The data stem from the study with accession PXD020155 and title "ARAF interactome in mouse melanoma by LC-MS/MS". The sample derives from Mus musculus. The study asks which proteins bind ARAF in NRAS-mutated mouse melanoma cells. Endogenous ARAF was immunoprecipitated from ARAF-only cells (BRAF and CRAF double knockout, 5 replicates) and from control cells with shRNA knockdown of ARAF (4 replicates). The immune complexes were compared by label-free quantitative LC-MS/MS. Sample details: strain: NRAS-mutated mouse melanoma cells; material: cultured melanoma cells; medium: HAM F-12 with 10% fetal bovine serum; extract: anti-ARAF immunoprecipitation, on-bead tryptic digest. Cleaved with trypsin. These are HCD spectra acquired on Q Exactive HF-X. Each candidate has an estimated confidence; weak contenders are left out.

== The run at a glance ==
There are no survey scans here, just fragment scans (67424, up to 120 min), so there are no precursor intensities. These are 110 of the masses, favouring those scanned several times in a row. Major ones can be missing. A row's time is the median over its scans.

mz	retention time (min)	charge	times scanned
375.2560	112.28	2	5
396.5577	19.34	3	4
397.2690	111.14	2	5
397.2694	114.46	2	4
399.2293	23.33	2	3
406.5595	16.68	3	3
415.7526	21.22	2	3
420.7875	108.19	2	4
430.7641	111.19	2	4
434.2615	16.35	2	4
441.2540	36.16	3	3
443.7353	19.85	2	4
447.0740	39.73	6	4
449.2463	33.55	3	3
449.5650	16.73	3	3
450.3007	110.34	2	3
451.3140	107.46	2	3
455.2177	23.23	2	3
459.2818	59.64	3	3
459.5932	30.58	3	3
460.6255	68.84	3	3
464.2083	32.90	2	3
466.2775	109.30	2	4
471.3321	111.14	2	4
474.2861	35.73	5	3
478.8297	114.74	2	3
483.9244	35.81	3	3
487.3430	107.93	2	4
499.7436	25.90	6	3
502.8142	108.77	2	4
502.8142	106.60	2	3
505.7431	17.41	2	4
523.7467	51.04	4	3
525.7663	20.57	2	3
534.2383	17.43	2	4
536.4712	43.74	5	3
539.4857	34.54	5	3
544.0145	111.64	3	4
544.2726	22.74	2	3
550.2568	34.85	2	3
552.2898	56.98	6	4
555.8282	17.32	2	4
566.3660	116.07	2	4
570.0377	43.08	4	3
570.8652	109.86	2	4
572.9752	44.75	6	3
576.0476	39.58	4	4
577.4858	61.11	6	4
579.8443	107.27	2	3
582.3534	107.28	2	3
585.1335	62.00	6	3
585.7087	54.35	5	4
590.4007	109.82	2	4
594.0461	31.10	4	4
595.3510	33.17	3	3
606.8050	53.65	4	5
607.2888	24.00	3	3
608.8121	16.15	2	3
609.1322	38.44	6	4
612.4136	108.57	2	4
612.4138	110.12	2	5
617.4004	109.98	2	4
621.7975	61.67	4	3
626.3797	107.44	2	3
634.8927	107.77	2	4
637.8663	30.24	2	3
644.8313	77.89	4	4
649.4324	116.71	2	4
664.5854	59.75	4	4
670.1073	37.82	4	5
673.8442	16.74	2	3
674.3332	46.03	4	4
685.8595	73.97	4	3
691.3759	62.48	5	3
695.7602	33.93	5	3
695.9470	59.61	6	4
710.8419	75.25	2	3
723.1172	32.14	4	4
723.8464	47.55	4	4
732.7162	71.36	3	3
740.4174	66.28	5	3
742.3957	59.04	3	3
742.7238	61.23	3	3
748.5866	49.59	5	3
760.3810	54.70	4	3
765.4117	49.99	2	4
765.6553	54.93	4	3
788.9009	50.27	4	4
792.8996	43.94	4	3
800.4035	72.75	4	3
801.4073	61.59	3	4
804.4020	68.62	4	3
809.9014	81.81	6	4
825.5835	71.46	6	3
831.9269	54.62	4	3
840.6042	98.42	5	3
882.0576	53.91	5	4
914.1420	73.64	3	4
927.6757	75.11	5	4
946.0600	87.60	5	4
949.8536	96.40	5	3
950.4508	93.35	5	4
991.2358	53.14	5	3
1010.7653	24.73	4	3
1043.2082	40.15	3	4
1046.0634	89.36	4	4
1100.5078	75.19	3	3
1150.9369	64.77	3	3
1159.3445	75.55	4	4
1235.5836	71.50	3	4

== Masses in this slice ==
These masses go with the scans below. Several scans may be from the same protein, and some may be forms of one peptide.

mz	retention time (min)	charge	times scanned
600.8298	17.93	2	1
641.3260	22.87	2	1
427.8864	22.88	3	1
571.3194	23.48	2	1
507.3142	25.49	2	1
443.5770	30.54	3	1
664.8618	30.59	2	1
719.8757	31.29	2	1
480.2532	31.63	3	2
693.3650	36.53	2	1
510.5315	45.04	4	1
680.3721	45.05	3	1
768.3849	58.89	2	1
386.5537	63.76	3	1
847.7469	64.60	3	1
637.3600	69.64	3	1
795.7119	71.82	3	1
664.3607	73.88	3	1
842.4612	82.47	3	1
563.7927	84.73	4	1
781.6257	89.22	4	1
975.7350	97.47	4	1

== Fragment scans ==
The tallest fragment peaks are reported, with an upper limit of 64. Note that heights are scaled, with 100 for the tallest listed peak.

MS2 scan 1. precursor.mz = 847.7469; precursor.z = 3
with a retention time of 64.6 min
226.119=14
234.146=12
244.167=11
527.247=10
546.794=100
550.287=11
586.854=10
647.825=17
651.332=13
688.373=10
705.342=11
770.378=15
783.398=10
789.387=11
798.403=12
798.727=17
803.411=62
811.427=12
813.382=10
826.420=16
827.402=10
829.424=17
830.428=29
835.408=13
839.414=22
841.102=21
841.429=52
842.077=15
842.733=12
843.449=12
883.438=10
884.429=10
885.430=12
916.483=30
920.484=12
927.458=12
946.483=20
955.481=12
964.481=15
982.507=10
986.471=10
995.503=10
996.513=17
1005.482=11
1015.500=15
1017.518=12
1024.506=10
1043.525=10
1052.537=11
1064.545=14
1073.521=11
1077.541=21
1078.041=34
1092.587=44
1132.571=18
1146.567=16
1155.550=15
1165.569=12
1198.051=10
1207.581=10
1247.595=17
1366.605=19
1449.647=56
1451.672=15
Fragment matches: 234.146 (y2 +SK), 1092.587 (y10), 546.794 (y10^2+), 647.825 (y12^2+ +SD), 705.342 (y13^2+ +D), 813.382 (y15^2+ +TD), 688.373 (b6), 803.411 (b7 +D), 916.483 (b8 +I), 1017.518 (b9 +T), 1132.571 (b10 +D), 1247.595 (b11 +D), 1449.647 (b13 +SD), 1198.051 (b22^2+), 842.077 (p-NH3^3+)
Putative peptide: RLAEAFDITDDSDPFNVRSSASK - 90%

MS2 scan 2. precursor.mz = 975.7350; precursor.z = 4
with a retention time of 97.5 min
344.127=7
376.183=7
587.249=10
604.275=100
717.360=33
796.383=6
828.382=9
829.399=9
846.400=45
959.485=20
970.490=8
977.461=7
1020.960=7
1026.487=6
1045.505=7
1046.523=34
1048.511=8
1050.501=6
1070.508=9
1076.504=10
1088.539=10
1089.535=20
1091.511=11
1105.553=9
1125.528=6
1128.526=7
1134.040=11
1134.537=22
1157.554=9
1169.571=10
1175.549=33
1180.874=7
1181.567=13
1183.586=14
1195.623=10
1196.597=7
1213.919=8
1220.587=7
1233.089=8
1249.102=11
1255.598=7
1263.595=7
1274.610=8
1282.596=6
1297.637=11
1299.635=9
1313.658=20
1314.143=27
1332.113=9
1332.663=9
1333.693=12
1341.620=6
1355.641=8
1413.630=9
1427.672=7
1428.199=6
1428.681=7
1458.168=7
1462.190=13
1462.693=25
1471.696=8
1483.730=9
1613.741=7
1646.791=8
Fragment matches: 376.183 (y3 +DNK), 604.275 (y5 +PM), 717.360 (y6 +L), 846.400 (y7 +E), 959.485 (y8 +I), 1046.523 (y9 +S), 1175.549 (y10 +E), 1274.610 (y11 +V), 1613.741 (y28^2+), 1249.102 (b23^2+), 1313.658 (b24^2+ +E), 1427.672 (b26^2+ +VE), 1213.919 (b33^3+), 587.249 (y5-NH3), 828.382 (y7-H2O), 1157.554 (y10-H2O), 1646.791 (y15-H2O), 1195.623 (b12-H2O), 1462.190 (b27-H2O^2+), 1462.693 (b27-NH3^2+), 344.127 (PMD internal)
Putative peptide: IFVGGLSPDTPEEKIREYFGGFGEVESIELPMDNK - 90%

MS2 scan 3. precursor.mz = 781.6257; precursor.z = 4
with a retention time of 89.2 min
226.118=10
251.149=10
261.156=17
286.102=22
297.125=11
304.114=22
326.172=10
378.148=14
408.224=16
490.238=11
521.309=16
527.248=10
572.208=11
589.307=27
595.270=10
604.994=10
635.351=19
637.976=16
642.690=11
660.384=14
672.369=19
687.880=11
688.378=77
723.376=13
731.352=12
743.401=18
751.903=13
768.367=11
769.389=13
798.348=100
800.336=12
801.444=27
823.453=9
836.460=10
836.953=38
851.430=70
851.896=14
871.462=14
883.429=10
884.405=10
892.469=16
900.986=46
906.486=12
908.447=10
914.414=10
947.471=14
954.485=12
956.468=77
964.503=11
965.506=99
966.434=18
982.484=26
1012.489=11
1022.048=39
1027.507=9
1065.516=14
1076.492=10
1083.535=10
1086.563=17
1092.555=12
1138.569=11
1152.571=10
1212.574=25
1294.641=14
Fragment matches: 595.270 (y5), 723.376 (y6 +K), 836.460 (y7 +L), 964.503 (y8 +Q), 1092.555 (y9 +Q), 1294.641 (y11 +CV), 956.468 (y16^2+), 637.976 (y16^3+), 490.238 (b4), 589.307 (b5 +V), 688.378 (b6 +V), 851.430 (b7 +Y), 982.484 (b8 +M), 1083.535 (b9 +T), 1212.574 (b10 +E), 947.471 (y8-NH3), 1012.489 (y17-NH3^2+), 1065.516 (b9-H2O), 660.384 (a6), 954.485 (a8), 326.172 (PID internal)
Putative peptide: RGFEVVYMTEPIDEYCVQQLKEFDGK - 99%

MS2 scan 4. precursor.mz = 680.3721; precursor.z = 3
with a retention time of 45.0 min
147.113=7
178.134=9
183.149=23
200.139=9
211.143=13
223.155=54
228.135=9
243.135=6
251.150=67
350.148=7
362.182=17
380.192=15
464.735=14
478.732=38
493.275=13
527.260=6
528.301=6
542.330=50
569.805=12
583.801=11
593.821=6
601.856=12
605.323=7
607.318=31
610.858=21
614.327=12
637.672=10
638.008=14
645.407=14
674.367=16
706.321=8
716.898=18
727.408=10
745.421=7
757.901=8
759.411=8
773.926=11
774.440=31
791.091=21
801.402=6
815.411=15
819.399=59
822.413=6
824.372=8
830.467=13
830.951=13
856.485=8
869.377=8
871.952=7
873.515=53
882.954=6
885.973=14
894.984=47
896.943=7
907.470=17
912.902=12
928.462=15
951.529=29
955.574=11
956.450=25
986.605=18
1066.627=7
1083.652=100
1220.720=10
Fragment matches: 147.113 (y1 +K), 645.407 (y5), 774.440 (y6 +E), 873.515 (y7 +V), 986.605 (y8 +I), 1083.652 (y9 +P), 542.330 (y9^2+), 1220.720 (y10 +H), 610.858 (y10^2+), 716.898 (y12^2+ +PD), 773.926 (y13^2+ +N), 830.467 (y14^2+ +I), 894.984 (y15^2+ +E), 951.529 (y16^2+ +L), 251.150 (b2 +HL), 380.192 (b3 +E), 493.275 (b4 +I), 607.318 (b5 +N), 819.399 (b7 +PD), 956.450 (b8 +H), 478.732 (b8^2+), 527.260 (b9^2+ +P), 583.801 (b10^2+ +I), 856.485 (y7-NH3), 1066.627 (y9-NH3), 601.856 (y10-H2O^2+), 885.973 (y15-H2O^2+), 362.182 (b3-H2O), 223.155 (a2), 928.462 (a8), 674.367 (p-H2O^3+), 183.149 (PI-CO internal), 200.139 (IN-CO internal), 211.143 (PI internal), 228.135 (IN internal), 243.135 (LE internal), 350.148 (PDH internal)
Putative peptide: HLEINPDHPIVETLRQK - 99%

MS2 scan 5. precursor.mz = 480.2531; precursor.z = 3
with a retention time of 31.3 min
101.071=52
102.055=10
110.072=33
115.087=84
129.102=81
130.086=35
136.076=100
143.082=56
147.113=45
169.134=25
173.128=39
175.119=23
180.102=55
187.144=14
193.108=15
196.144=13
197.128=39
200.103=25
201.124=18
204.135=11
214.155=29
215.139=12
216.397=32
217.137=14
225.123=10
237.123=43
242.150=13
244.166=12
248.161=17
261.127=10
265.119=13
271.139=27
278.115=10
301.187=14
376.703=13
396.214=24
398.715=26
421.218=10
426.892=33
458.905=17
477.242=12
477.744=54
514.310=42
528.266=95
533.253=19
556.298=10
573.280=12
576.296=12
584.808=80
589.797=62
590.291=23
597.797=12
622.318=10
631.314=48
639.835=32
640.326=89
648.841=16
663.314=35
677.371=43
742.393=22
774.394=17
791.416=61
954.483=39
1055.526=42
Fragment matches: 147.113 (y1 +K), 244.166 (y2 +P), 301.187 (y3 +G), 514.310 (y5 +GR), 677.371 (y6 +Y), 791.416 (y7 +N), 396.214 (y7^2+), 954.483 (y8 +Y), 477.744 (y8^2+), 1055.526 (y9 +T), 528.266 (y9^2+), 584.808 (y10^2+ +L), 648.841 (y11^2+ +Q), 143.082 (b2 +AA), 271.139 (b3 +Q), 129.102 (y1-H2O), 130.086 (y1-NH3), 774.394 (y7-NH3), 576.296 (y10-NH3^2+), 639.835 (y11-H2O^2+), 640.326 (y11-NH3^2+), 631.314 (b6-NH3), 115.087 (a2), 187.144 (LT-CO internal), 197.128 (LT-H2O internal), 200.103 (AQ internal), 214.155 (QL-CO internal), 215.139 (LT internal), 237.123 (TY-CO internal), 242.150 (QL internal), 265.119 (TY internal), 278.115 (YN internal), 101.071 (imm Q), 136.076 (imm Y)
Putative peptide: AAQLTYNYGRGPK - 99%

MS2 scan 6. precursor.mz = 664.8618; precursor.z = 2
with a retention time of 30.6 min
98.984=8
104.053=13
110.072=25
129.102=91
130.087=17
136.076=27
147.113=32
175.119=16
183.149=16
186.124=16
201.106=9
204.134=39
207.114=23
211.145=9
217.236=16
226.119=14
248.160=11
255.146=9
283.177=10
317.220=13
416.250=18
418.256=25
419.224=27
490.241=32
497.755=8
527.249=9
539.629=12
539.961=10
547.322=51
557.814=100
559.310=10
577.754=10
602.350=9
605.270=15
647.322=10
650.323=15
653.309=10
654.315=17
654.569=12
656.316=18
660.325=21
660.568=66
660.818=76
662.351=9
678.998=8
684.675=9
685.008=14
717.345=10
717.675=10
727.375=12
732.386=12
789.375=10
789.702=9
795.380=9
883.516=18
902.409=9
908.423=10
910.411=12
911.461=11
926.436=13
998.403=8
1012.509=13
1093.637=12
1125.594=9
Fragment matches: 147.113 (y1 +K), 204.134 (y2 +G), 317.220 (y3 +L), 602.350 (y6 +PST), 557.814 (y10^2+), 727.375 (b6), 911.461 (b8 +PS), 1012.509 (b9 +T), 1125.594 (b10 +L), 129.102 (y1-H2O), 130.087 (y1-NH3), 186.124 (y2-H2O), 497.755 (b9-H2O^2+)
Putative peptide: VDVRQEPSTLGK - 99%

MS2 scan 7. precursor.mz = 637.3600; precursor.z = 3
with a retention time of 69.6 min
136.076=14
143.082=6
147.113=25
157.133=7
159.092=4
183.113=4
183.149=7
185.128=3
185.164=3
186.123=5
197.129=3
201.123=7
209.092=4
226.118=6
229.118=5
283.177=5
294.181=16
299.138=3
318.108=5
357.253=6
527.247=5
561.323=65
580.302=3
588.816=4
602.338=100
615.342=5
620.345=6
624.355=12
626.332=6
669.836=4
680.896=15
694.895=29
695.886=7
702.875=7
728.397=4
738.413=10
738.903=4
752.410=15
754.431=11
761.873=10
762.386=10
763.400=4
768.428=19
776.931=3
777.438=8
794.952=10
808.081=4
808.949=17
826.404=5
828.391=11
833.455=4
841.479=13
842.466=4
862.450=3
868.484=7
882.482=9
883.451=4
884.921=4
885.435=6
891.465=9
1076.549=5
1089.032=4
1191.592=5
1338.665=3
Fragment matches: 147.113 (y1 +K), 294.181 (y2 +F), 841.479 (y15^2+), 561.323 (y15^3+), 229.118 (b2 +LD), 702.875 (b13^2+), 752.410 (b14^2+ +V), 808.949 (b15^2+ +L), 882.482 (b16^2+ +F), 201.123 (a2)
Putative peptide: LDPITGRSRGFGFVLFK - 90%

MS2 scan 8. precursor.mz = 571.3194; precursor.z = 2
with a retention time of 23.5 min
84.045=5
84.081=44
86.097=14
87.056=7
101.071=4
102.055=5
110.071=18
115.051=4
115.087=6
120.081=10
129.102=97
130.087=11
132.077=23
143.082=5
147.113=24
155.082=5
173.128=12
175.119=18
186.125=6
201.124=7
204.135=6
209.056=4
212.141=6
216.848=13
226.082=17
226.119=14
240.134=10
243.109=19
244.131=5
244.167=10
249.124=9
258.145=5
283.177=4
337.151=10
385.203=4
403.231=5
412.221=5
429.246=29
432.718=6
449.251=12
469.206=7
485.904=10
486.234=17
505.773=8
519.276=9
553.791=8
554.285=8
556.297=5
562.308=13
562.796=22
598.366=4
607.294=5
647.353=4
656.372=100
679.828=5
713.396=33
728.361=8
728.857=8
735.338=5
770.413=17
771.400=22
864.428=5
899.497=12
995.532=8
Fragment matches: 147.113 (y1 +K), 429.246 (y4 +GPQ), 201.124 (b2 +LS), 598.366 (b6), 713.396 (b7 +D), 770.413 (b8 +G), 995.532 (b10 +PQ), 129.102 (y1-H2O), 130.087 (y1-NH3), 258.145 (y2-NH3), 412.221 (y4-NH3), 505.773 (y10-H2O^2+), 173.128 (a2), 562.308 (p-H2O^2+), 562.796 (p-NH3^2+), 84.045 (imm Q-NH3), 84.081 (imm K-NH3), 86.097 (imm L/I), 101.071 (imm Q)
Putative peptide: LSVRAADGPQK - 99%
Another precursor seems to contribute: NQKDPGVLDR [z=2] - 175.119 (y1), 243.109 (b2), 403.231 (y3), 486.234 (b4), 656.372 (y6), 771.400 (y7), 899.497 (y8)

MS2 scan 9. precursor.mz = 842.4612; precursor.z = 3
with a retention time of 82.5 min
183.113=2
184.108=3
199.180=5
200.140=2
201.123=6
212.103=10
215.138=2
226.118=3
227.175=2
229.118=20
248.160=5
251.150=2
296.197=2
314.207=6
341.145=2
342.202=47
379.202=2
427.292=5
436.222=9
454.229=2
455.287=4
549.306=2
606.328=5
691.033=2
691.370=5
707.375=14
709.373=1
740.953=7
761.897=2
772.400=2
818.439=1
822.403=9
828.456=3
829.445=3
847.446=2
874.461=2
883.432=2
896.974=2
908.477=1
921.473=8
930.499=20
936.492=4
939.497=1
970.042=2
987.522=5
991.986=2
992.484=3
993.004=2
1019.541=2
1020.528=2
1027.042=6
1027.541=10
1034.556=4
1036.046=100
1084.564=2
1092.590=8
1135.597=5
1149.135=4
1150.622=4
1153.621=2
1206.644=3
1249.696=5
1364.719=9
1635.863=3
Fragment matches: 248.160 (y2 +TK), 379.202 (y3 +M), 436.222 (y4 +G), 549.306 (y5 +I), 606.328 (y6 +G), 707.375 (y7 +T), 822.403 (y8 +D), 921.473 (y9 +V), 1034.556 (y10 +L), 1135.597 (y11 +T), 930.499 (y17^2+), 987.522 (y18^2+ +N), 1036.046 (y19^2+ +P), 1092.590 (y20^2+ +I), 1149.135 (y21^2+ +I), 1206.644 (y22^2+ +D), 229.118 (b2 +ID), 342.202 (b3 +I), 455.287 (b4 +I), 1020.528 (b9), 1027.042 (y19-H2O^2+), 1027.541 (y19-NH3^2+), 874.461 (b8-NH3), 201.123 (a2), 314.207 (a3), 427.292 (a4), 184.108 (PN-CO internal), 199.180 (II-CO internal), 212.103 (PN internal), 215.138 (TL internal), 226.118 (PQ internal), 227.175 (II internal)
Putative peptide: IDIIPNPQERTLTLVDTGIGMTK - 99%

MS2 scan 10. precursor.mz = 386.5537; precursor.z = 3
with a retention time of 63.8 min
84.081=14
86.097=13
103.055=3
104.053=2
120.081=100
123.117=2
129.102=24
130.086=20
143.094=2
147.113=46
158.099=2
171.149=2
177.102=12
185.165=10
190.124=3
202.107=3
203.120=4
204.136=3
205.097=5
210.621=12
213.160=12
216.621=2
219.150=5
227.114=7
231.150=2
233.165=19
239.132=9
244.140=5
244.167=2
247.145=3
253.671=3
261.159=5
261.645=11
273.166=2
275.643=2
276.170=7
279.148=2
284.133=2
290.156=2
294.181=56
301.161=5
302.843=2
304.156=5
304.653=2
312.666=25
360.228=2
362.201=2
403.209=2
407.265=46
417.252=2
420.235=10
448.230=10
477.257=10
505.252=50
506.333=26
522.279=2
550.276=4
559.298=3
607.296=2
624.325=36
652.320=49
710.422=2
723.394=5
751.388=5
Fragment matches: 147.113 (y1 +K), 294.181 (y2 +F), 407.265 (y3 +L), 204.136 (y3^2+), 506.333 (y4 +V), 253.671 (y4^2+), 710.422 (y6 +GF), 244.140 (b2 +SR), 301.161 (b3 +G), 448.230 (b4 +F), 505.252 (b5 +G), 652.320 (b6 +F), 751.388 (b7 +V), 129.102 (y1-H2O), 130.086 (y1-NH3), 276.170 (y2-H2O), 227.114 (b2-NH3), 284.133 (b3-NH3), 273.166 (a3), 420.235 (a4), 477.257 (a5), 624.325 (a6), 723.394 (a7), 177.102 (GF-CO internal), 185.165 (VL-CO internal), 205.097 (GF internal), 213.160 (VL internal), 219.150 (FV-CO internal), 233.165 (LF-CO internal), 247.145 (FV internal), 261.159 (LF internal), 360.228 (FVL internal), 417.252 (GFVL internal), 84.081 (imm K-NH3), 86.097 (imm L/I), 120.081 (imm F)
Putative peptide: SRGFGFVLFK - 99%

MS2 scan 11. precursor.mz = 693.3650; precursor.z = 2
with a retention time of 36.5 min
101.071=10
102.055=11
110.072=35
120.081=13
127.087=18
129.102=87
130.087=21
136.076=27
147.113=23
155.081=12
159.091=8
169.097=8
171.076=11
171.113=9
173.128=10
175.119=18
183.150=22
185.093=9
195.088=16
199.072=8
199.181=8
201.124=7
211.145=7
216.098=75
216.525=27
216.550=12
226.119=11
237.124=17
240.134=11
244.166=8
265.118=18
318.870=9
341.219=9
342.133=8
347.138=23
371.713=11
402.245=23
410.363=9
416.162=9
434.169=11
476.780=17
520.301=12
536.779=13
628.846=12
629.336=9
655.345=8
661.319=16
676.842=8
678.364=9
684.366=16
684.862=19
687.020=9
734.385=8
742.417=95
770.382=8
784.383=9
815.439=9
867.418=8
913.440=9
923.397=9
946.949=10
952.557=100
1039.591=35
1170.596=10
Fragment matches: 175.119 (y1 +R), 402.245 (y3 +NL), 742.417 (y6 +PKD), 371.713 (y6^2+), 952.557 (y8 +PI), 476.780 (y8^2+), 1039.591 (y9 +S), 520.301 (y9^2+), 216.098 (b2 +TN), 347.138 (b3 +M), 434.169 (b4 +S), 199.072 (b2-NH3), 416.162 (b4-H2O), 183.150 (PI-CO internal), 185.093 (SP internal), 211.145 (PI internal)
Putative peptide: TNMSPIPKDNLR - 99%

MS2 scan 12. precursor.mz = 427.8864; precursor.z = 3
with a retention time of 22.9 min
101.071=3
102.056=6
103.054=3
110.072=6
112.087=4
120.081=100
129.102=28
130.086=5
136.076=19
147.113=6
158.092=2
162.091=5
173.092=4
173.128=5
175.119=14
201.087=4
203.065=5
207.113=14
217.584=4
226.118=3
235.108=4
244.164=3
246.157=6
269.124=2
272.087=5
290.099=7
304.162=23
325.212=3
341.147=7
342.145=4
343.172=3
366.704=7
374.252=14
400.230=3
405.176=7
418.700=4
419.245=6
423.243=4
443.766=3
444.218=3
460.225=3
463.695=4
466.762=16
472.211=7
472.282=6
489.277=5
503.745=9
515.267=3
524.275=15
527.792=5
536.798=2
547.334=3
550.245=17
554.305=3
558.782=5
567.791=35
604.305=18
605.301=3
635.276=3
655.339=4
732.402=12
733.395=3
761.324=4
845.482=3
Fragment matches: 147.113 (y1 +K), 374.252 (y3 +AR), 489.277 (y4 +D), 604.305 (y5 +D), 732.402 (y6 +K), 366.704 (y6^2+), 845.482 (y7 +L), 423.243 (y7^2+), 466.762 (y8^2+ +S), 524.275 (y9^2+ +D), 567.791 (y10^2+ +S), 235.108 (b2 +FS), 550.245 (b5 +DSL), 129.102 (y1-H2O), 130.086 (y1-NH3), 515.267 (y9-H2O^2+), 558.782 (y10-H2O^2+), 207.113 (a2), 203.065 (SD internal), 272.087 (SDS-H2O internal), 290.099 (SDS internal), 343.172 (DAR internal), 112.087 (imm R-NH3), 120.081 (imm F)
Putative peptide: FSDSLKDDARK - 99%

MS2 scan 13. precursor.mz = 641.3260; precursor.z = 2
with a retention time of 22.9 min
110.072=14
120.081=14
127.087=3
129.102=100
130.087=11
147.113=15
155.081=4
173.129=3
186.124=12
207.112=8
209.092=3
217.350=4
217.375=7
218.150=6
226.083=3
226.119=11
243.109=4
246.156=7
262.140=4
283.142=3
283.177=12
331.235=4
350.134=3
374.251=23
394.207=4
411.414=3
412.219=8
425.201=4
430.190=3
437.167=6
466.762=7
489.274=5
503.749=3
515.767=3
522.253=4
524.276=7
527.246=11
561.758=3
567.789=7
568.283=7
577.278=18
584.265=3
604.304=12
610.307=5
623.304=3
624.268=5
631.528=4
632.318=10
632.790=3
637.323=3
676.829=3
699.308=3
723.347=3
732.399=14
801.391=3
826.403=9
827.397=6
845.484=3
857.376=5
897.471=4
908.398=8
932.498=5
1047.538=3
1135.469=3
Same neutral mass as scan 12, in a different charge state and at about the same time. Recurring here: that scan's y3, y4, y5, y6, y7, y8^2+, y9^2+ and y10^2+.
Fragment matches: 147.113 (y1 +K), 374.251 (y3 +AR), 489.274 (y4 +D), 604.304 (y5 +D), 732.399 (y6 +K), 845.484 (y7 +L), 466.762 (y8^2+ +S), 1047.538 (y9 +D), 524.276 (y9^2+), 567.789 (y10^2+ +S), 350.134 (b3 +FSD), 437.167 (b4 +S), 908.398 (b8), 129.102 (y1-H2O), 130.087 (y1-NH3), 515.767 (y9-NH3^2+), 207.112 (a2), 632.318 (p-H2O^2+), 430.190 (KDDA internal), 120.081 (imm F)
Putative peptide: FSDSLKDDARK - 99%

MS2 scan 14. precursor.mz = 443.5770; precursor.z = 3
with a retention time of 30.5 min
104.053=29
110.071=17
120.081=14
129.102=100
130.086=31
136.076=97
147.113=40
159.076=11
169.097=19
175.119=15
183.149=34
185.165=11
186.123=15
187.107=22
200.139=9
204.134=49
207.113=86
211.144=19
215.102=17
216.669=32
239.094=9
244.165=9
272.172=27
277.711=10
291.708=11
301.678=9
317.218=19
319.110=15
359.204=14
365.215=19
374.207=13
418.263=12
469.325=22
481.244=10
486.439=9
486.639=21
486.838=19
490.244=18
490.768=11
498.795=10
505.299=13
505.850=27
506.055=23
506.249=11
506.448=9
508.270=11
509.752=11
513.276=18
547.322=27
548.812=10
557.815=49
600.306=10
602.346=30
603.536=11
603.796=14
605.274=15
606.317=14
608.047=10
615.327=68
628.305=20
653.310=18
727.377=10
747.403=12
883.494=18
The same neutral mass as scan 6, at another charge and at about the same time. Recurring here: scan 6's b6, y1, y2, y3, y6 and y10^2+.
Fragment matches: 147.113 (y1 +K), 204.134 (y2 +G), 317.218 (y3 +L), 418.263 (y4 +T), 505.299 (y5 +S), 602.346 (y6 +P), 301.678 (y6^2+), 508.270 (y9^2+ +RQE), 557.815 (y10^2+ +V), 615.327 (y11^2+ +D), 215.102 (b2 +VD), 727.377 (b6), 129.102 (y1-H2O), 130.086 (y1-NH3), 186.123 (y2-H2O), 548.812 (y10-H2O^2+), 606.317 (y11-H2O^2+), 187.107 (a2), 513.276 (VRQE internal)
Putative peptide: VDVRQEPSTLGK - 99%

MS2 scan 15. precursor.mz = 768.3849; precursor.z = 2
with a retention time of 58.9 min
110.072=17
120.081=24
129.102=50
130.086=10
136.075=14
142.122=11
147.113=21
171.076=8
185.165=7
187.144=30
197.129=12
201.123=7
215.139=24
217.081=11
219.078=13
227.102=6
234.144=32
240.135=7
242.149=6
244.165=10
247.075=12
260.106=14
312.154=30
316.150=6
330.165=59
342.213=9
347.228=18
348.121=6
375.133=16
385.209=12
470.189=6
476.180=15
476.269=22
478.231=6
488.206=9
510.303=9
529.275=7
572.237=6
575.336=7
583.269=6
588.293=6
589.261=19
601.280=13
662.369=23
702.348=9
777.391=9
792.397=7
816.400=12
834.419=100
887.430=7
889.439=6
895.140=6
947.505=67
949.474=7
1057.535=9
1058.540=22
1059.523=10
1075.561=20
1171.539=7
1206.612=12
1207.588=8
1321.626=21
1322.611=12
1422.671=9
Fragment matches: 147.113 (y1 +K), 234.144 (y2 +S), 347.228 (y3 +I), 476.269 (y4 +E), 575.336 (y5 +V), 662.369 (y6 +S), 777.391 (y7 +D), 834.419 (y8 +G), 947.505 (y9 +L), 1075.561 (y10 +Q), 1321.626 (y12 +DM), 1422.671 (y13 +T), 215.139 (b2 +IT), 330.165 (b3 +D), 589.261 (b5 +MQ), 702.348 (b6 +L), 129.102 (y1-H2O), 130.086 (y1-NH3), 816.400 (y8-H2O), 1058.540 (y10-NH3), 529.275 (y10-H2O^2+), 197.129 (b2-H2O), 312.154 (b3-H2O), 572.237 (b5-NH3), 187.144 (a2), 201.123 (IS internal), 217.081 (TD internal), 219.078 (DM-CO internal), 242.149 (QL internal), 247.075 (DM internal), 260.106 (MQ internal), 316.150 (SVE internal), 348.121 (TDM internal), 375.133 (DMQ internal), 476.180 (TDMQ internal)
Putative peptide: ITDMQLGDSVEISK - 99%

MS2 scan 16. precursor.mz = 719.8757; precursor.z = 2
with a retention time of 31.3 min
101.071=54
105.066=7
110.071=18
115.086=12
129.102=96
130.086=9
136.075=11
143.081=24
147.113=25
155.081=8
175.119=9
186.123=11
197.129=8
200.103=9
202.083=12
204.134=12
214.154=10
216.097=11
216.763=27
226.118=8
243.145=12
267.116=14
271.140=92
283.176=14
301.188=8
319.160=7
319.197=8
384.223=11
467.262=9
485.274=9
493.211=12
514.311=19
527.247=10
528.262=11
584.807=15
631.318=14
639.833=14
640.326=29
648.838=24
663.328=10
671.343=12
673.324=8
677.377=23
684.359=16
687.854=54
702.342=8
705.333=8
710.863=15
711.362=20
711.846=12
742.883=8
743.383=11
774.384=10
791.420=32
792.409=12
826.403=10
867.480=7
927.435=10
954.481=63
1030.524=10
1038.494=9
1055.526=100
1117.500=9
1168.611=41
Same neutral mass as scan 5, in a different charge state and at about the same time. Recurring here: that scan's y5, y6, y7, y8, y9, y9^2+, y10^2+ and y11^2+.
Fragment matches: 147.113 (y1 +K), 301.188 (y3 +GP), 514.311 (y5 +GR), 677.377 (y6 +Y), 791.420 (y7 +N), 954.481 (y8 +Y), 1055.526 (y9 +T), 528.262 (y9^2+), 1168.611 (y10 +L), 584.807 (y10^2+), 648.838 (y11^2+ +Q), 684.359 (y12^2+ +A), 143.081 (b2 +AA), 271.140 (b3 +Q), 384.223 (b4 +L), 485.274 (b5 +T), 129.102 (y1-H2O), 130.086 (y1-NH3), 283.176 (y3-H2O), 774.384 (y7-NH3), 1038.494 (y9-NH3), 639.833 (y11-H2O^2+), 640.326 (y11-NH3^2+), 467.262 (b5-H2O), 631.318 (b6-NH3), 115.086 (a2), 243.145 (a3), 710.863 (p-H2O^2+), 711.362 (p-NH3^2+), 155.081 (GP internal), 200.103 (AQ internal), 101.071 (imm Q), 136.075 (imm Y)
Putative peptide: AAQLTYNYGRGPK - 95%

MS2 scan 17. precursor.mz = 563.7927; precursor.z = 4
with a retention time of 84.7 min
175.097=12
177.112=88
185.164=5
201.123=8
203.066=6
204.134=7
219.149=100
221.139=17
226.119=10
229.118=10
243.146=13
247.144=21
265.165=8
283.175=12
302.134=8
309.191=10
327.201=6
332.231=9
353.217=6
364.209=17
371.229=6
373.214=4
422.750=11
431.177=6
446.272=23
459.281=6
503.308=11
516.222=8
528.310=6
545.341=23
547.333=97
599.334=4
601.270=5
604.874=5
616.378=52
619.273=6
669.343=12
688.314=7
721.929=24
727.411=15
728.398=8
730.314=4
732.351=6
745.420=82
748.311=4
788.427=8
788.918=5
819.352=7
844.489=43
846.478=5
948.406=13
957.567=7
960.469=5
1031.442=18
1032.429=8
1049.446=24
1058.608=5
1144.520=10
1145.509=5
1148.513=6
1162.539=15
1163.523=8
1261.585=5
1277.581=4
Fragment matches: 204.134 (y2 +GK), 332.231 (y3 +K), 446.272 (y4 +N), 545.341 (y5 +V), 616.378 (y6 +A), 745.420 (y7 +E), 373.214 (y7^2+), 844.489 (y8 +V), 422.750 (y8^2+), 957.567 (y9 +L), 788.427 (y14^2+), 669.343 (y18^3+), 247.144 (b2 +FV), 528.310 (y5-NH3), 727.411 (y7-H2O), 728.398 (y7-NH3), 364.209 (y7-H2O^2+), 1277.581 (b11-H2O), 219.149 (a2), 201.123 (VE-CO internal), 203.066 (SD internal), 229.118 (VE internal), 243.146 (NK internal), 302.134 (VSD internal), 431.177 (SDVE internal)
Putative peptide: FVSDVEKEMETLVEAVNKGK - 99%

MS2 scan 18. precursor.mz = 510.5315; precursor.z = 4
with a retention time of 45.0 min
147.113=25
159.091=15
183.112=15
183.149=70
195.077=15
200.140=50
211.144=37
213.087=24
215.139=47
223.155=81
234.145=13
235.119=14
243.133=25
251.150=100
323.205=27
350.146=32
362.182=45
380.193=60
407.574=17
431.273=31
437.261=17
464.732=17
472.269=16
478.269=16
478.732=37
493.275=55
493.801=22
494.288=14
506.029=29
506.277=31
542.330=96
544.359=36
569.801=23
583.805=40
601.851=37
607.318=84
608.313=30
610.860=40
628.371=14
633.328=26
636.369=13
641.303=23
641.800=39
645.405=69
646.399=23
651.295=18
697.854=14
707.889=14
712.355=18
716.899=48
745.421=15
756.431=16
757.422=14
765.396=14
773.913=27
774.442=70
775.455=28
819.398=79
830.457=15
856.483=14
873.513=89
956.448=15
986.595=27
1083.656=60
Same neutral mass as scan 4, in a different charge state and at about the same time. Shared peaks include that scan's y7, y8, y9, y9^2+, y10^2+, y12^2+, y13^2+ and y14^2+.
Fragment matches: 147.113 (y1 +K), 431.273 (y3 +RQ), 544.359 (y4 +L), 645.405 (y5 +T), 323.205 (y5^2+), 774.442 (y6 +E), 873.513 (y7 +V), 437.261 (y7^2+), 986.595 (y8 +I), 493.801 (y8^2+), 1083.656 (y9 +P), 542.330 (y9^2+), 610.860 (y10^2+ +H), 407.574 (y10^3+), 716.899 (y12^2+ +PD), 478.269 (y12^3+), 773.913 (y13^2+ +N), 830.457 (y14^2+ +I), 251.150 (b2 +HL), 380.193 (b3 +E), 493.275 (b4 +I), 607.318 (b5 +N), 819.398 (b7 +PD), 956.448 (b8 +H), 478.732 (b8^2+), 583.805 (b10^2+ +PI), 633.328 (b11^2+ +V), 697.854 (b12^2+ +E), 628.371 (y5-NH3), 756.431 (y6-H2O), 757.422 (y6-NH3), 856.483 (y7-NH3), 601.851 (y10-H2O^2+), 707.889 (y12-H2O^2+), 765.396 (y13-NH3^2+), 362.182 (b3-H2O), 223.155 (a2), 506.029 (p-H2O^4+), 506.277 (p-NH3^4+), 183.149 (PI-CO internal), 211.144 (PI internal), 213.087 (PD internal), 215.139 (TL internal), 235.119 (HP internal), 243.133 (LE internal), 350.146 (PDH internal)
Putative peptide: HLEINPDHPIVETLRQK - 99%

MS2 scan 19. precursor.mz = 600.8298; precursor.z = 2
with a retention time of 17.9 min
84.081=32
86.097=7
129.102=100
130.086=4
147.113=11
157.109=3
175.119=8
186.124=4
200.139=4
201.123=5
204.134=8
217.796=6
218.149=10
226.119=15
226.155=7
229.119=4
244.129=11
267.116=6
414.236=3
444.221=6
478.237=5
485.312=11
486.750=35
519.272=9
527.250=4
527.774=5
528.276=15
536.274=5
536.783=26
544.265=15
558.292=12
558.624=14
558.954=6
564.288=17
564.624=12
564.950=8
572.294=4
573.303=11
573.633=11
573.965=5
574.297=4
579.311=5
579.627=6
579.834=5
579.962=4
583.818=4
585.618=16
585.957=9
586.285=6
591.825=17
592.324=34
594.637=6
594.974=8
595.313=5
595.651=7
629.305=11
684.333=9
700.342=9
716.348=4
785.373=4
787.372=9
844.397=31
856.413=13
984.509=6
Fragment matches: none
Putative peptide: no reliable match

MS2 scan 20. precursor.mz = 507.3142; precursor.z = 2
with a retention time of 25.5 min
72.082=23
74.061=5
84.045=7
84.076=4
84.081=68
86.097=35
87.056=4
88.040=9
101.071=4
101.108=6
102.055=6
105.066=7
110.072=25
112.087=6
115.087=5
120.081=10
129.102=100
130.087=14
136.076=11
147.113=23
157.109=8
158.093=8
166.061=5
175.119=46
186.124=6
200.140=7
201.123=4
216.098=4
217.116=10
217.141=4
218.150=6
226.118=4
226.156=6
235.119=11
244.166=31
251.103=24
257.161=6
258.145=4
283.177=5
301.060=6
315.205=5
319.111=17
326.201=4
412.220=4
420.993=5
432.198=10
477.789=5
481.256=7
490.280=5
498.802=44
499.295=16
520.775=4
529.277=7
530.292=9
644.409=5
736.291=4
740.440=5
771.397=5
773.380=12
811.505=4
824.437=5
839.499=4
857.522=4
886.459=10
Fragment matches: 175.119 (y1 +R), 644.409 (y6), 857.522 (y8 +NV), 740.440 (b7), 157.109 (y1-H2O), 158.093 (y1-NH3), 257.161 (y2-NH3), 326.201 (b6-H2O^2+), 498.802 (p-NH3^2+), 72.082 (imm V), 74.061 (imm T), 87.056 (imm N), 112.087 (imm R-NH3)
Putative peptide: RNVVVTAVR - 98%
Another precursor seems to contribute: KLNESQAPK [z=2] - 147.113 (y1), 244.166 (y2), 315.205 (y3), 530.292 (y5), 771.397 (b7), 773.380 (y7), 886.459 (y8)

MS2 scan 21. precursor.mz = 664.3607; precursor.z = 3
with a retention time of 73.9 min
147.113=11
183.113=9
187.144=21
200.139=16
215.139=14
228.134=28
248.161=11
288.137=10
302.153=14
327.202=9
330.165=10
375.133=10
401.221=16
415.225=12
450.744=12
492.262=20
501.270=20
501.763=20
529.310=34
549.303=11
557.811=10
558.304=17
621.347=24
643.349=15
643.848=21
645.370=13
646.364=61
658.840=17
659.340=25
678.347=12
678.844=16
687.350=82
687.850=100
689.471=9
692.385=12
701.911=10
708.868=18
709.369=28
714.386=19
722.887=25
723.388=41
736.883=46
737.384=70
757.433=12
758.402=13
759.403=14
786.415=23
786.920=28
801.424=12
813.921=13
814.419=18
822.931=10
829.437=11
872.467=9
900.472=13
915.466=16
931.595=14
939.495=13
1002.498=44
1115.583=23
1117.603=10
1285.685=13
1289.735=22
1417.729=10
Relative to scan 15, this peptide measures about 455.31 Da heavier. Shared peaks include that scan's b2, b3 and y1. Moved by the same mass: scan 15's y8 to 1289.735 (y12 here).
Fragment matches: 147.113 (y1 +K), 248.161 (y2 +T), 1289.735 (y12), 645.370 (y12^2+), 701.911 (y13^2+ +L), 939.495 (y17^2+), 215.139 (b2 +IT), 330.165 (b3 +D), 872.467 (b16^2+), 757.433 (y14-NH3^2+), 187.144 (a2)
Putative peptide: ITDMQLGDSVEISKLITK - 90%
Another precursor seems to contribute: IRHVDAHATLSDGVVVQVMGLLSNSGQPERK [z=5] - 529.310 (y4), 621.347 (b5), 692.385 (b6), 714.386 (y6), 801.424 (y7), 915.466 (y8), 1002.498 (y9), 1115.583 (y10), 1285.685 (y12)

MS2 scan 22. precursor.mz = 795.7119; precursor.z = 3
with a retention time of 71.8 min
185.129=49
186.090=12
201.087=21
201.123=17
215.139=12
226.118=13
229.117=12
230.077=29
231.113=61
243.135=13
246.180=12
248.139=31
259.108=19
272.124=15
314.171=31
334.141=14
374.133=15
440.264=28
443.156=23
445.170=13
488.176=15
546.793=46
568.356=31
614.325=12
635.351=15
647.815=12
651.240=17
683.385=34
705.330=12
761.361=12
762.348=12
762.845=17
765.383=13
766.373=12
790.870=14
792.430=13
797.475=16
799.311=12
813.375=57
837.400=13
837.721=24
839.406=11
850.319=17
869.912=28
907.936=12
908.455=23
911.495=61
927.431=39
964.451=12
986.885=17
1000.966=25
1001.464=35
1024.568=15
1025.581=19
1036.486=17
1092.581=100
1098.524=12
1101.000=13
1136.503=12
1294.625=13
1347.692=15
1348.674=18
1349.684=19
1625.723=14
Relative to scan 1, the neutral mass is about 156.11 Da lighter. Shared peaks include that scan's y10, y10^2+, y12^2+, y13^2+ and y15^2+.
Fragment matches: 635.351 (y6), 1092.581 (y10), 546.793 (y10^2+), 1294.625 (y12 +SD), 647.815 (y12^2+), 705.330 (y13^2+ +D), 762.845 (y14^2+ +D), 1625.723 (y15 +T), 813.375 (y15^2+), 869.912 (y16^2+ +I), 927.431 (y17^2+ +D), 1000.966 (y18^2+ +F), 1036.486 (y19^2+ +A), 1101.000 (y20^2+ +E), 1136.503 (y21^2+ +A), 185.129 (b2 +LA), 314.171 (b3 +E), 272.124 (AEA internal), 334.141 (AFD internal), 1001.464 (y18^2+ M+1)
Putative peptide: LAEAFDITDDSDPFNVRSSASK - 99%
Another precursor seems to contribute: QFDNYGEEFTMHDTIGCYLDIDKGHVK [z=4] - 246.180 (y2), 440.264 (y4), 568.356 (y5), 683.385 (y6), 911.495 (y8)

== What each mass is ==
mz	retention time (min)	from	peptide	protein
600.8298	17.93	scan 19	no label	-
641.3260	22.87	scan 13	FSDSLKDDARK	Nfx1
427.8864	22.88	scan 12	FSDSLKDDARK	Nfx1
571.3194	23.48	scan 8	LSVRAADGPQK	Emg1
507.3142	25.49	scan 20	RNVVVTAVR	Nfx1
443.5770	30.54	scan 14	VDVRQEPSTLGK	Mki67
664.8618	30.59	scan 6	VDVRQEPSTLGK	Mki67
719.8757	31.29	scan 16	AAQLTYNYGRGPK	Nfx1
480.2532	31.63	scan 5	AAQLTYNYGRGPK	Nfx1
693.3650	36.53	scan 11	TNMSPIPKDNLR	Nfx1
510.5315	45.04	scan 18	HLEINPDHPIVETLRQK	Hsp90ab1
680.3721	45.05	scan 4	HLEINPDHPIVETLRQK	Hsp90ab1
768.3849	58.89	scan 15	ITDMQLGDSVEISK	Nfx1
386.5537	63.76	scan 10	SRGFGFVLFK	Hnrnpd (or a close relative)
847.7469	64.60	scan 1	RLAEAFDITDDSDPFNVRSSASK	Nfx1
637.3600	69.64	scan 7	LDPITGRSRGFGFVLFK	Hnrnpd
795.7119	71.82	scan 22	LAEAFDITDDSDPFNVRSSASK	Nfx1
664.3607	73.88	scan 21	ITDMQLGDSVEISKLITK	Nfx1
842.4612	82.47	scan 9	IDIIPNPQERTLTLVDTGIGMTK	Hsp90ab1
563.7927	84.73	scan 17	FVSDVEKEMETLVEAVNKGK	Nfx1
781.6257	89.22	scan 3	RGFEVVYMTEPIDEYCVQQLKEFDGK	Hsp90ab1
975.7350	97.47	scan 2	IFVGGLSPDTPEEKIREYFGGFGEVESIELPMDNK	Hnrnpd

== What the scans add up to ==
- Scans 1, 5, 11, 12, 13, 15, 16, 17, 20, 21 and 22: 9 peptides of Transcriptional repressor NF-X1 (Nfx1, B1AY10). These scans cover residues 168-180, 270-281, 914-931, 953-986, 990-1009 and 1048-1056 of its 1114 residues.
- Scans 2, 7 and 10: 3 peptides of Heterogeneous nuclear ribonucleoprotein D0 (Hnrnpd, Q60668). These scans cover residues 130-146 and 184-218 of its 355 residues. 1 of the peptides could also come from a close relative.
- Scans 3, 4, 9 and 18: 3 peptides of Heat shock protein HSP 90-beta (Hsp90ab1, P11499). These scans cover residues 73-95, 506-531 and 625-641 of its 724 residues.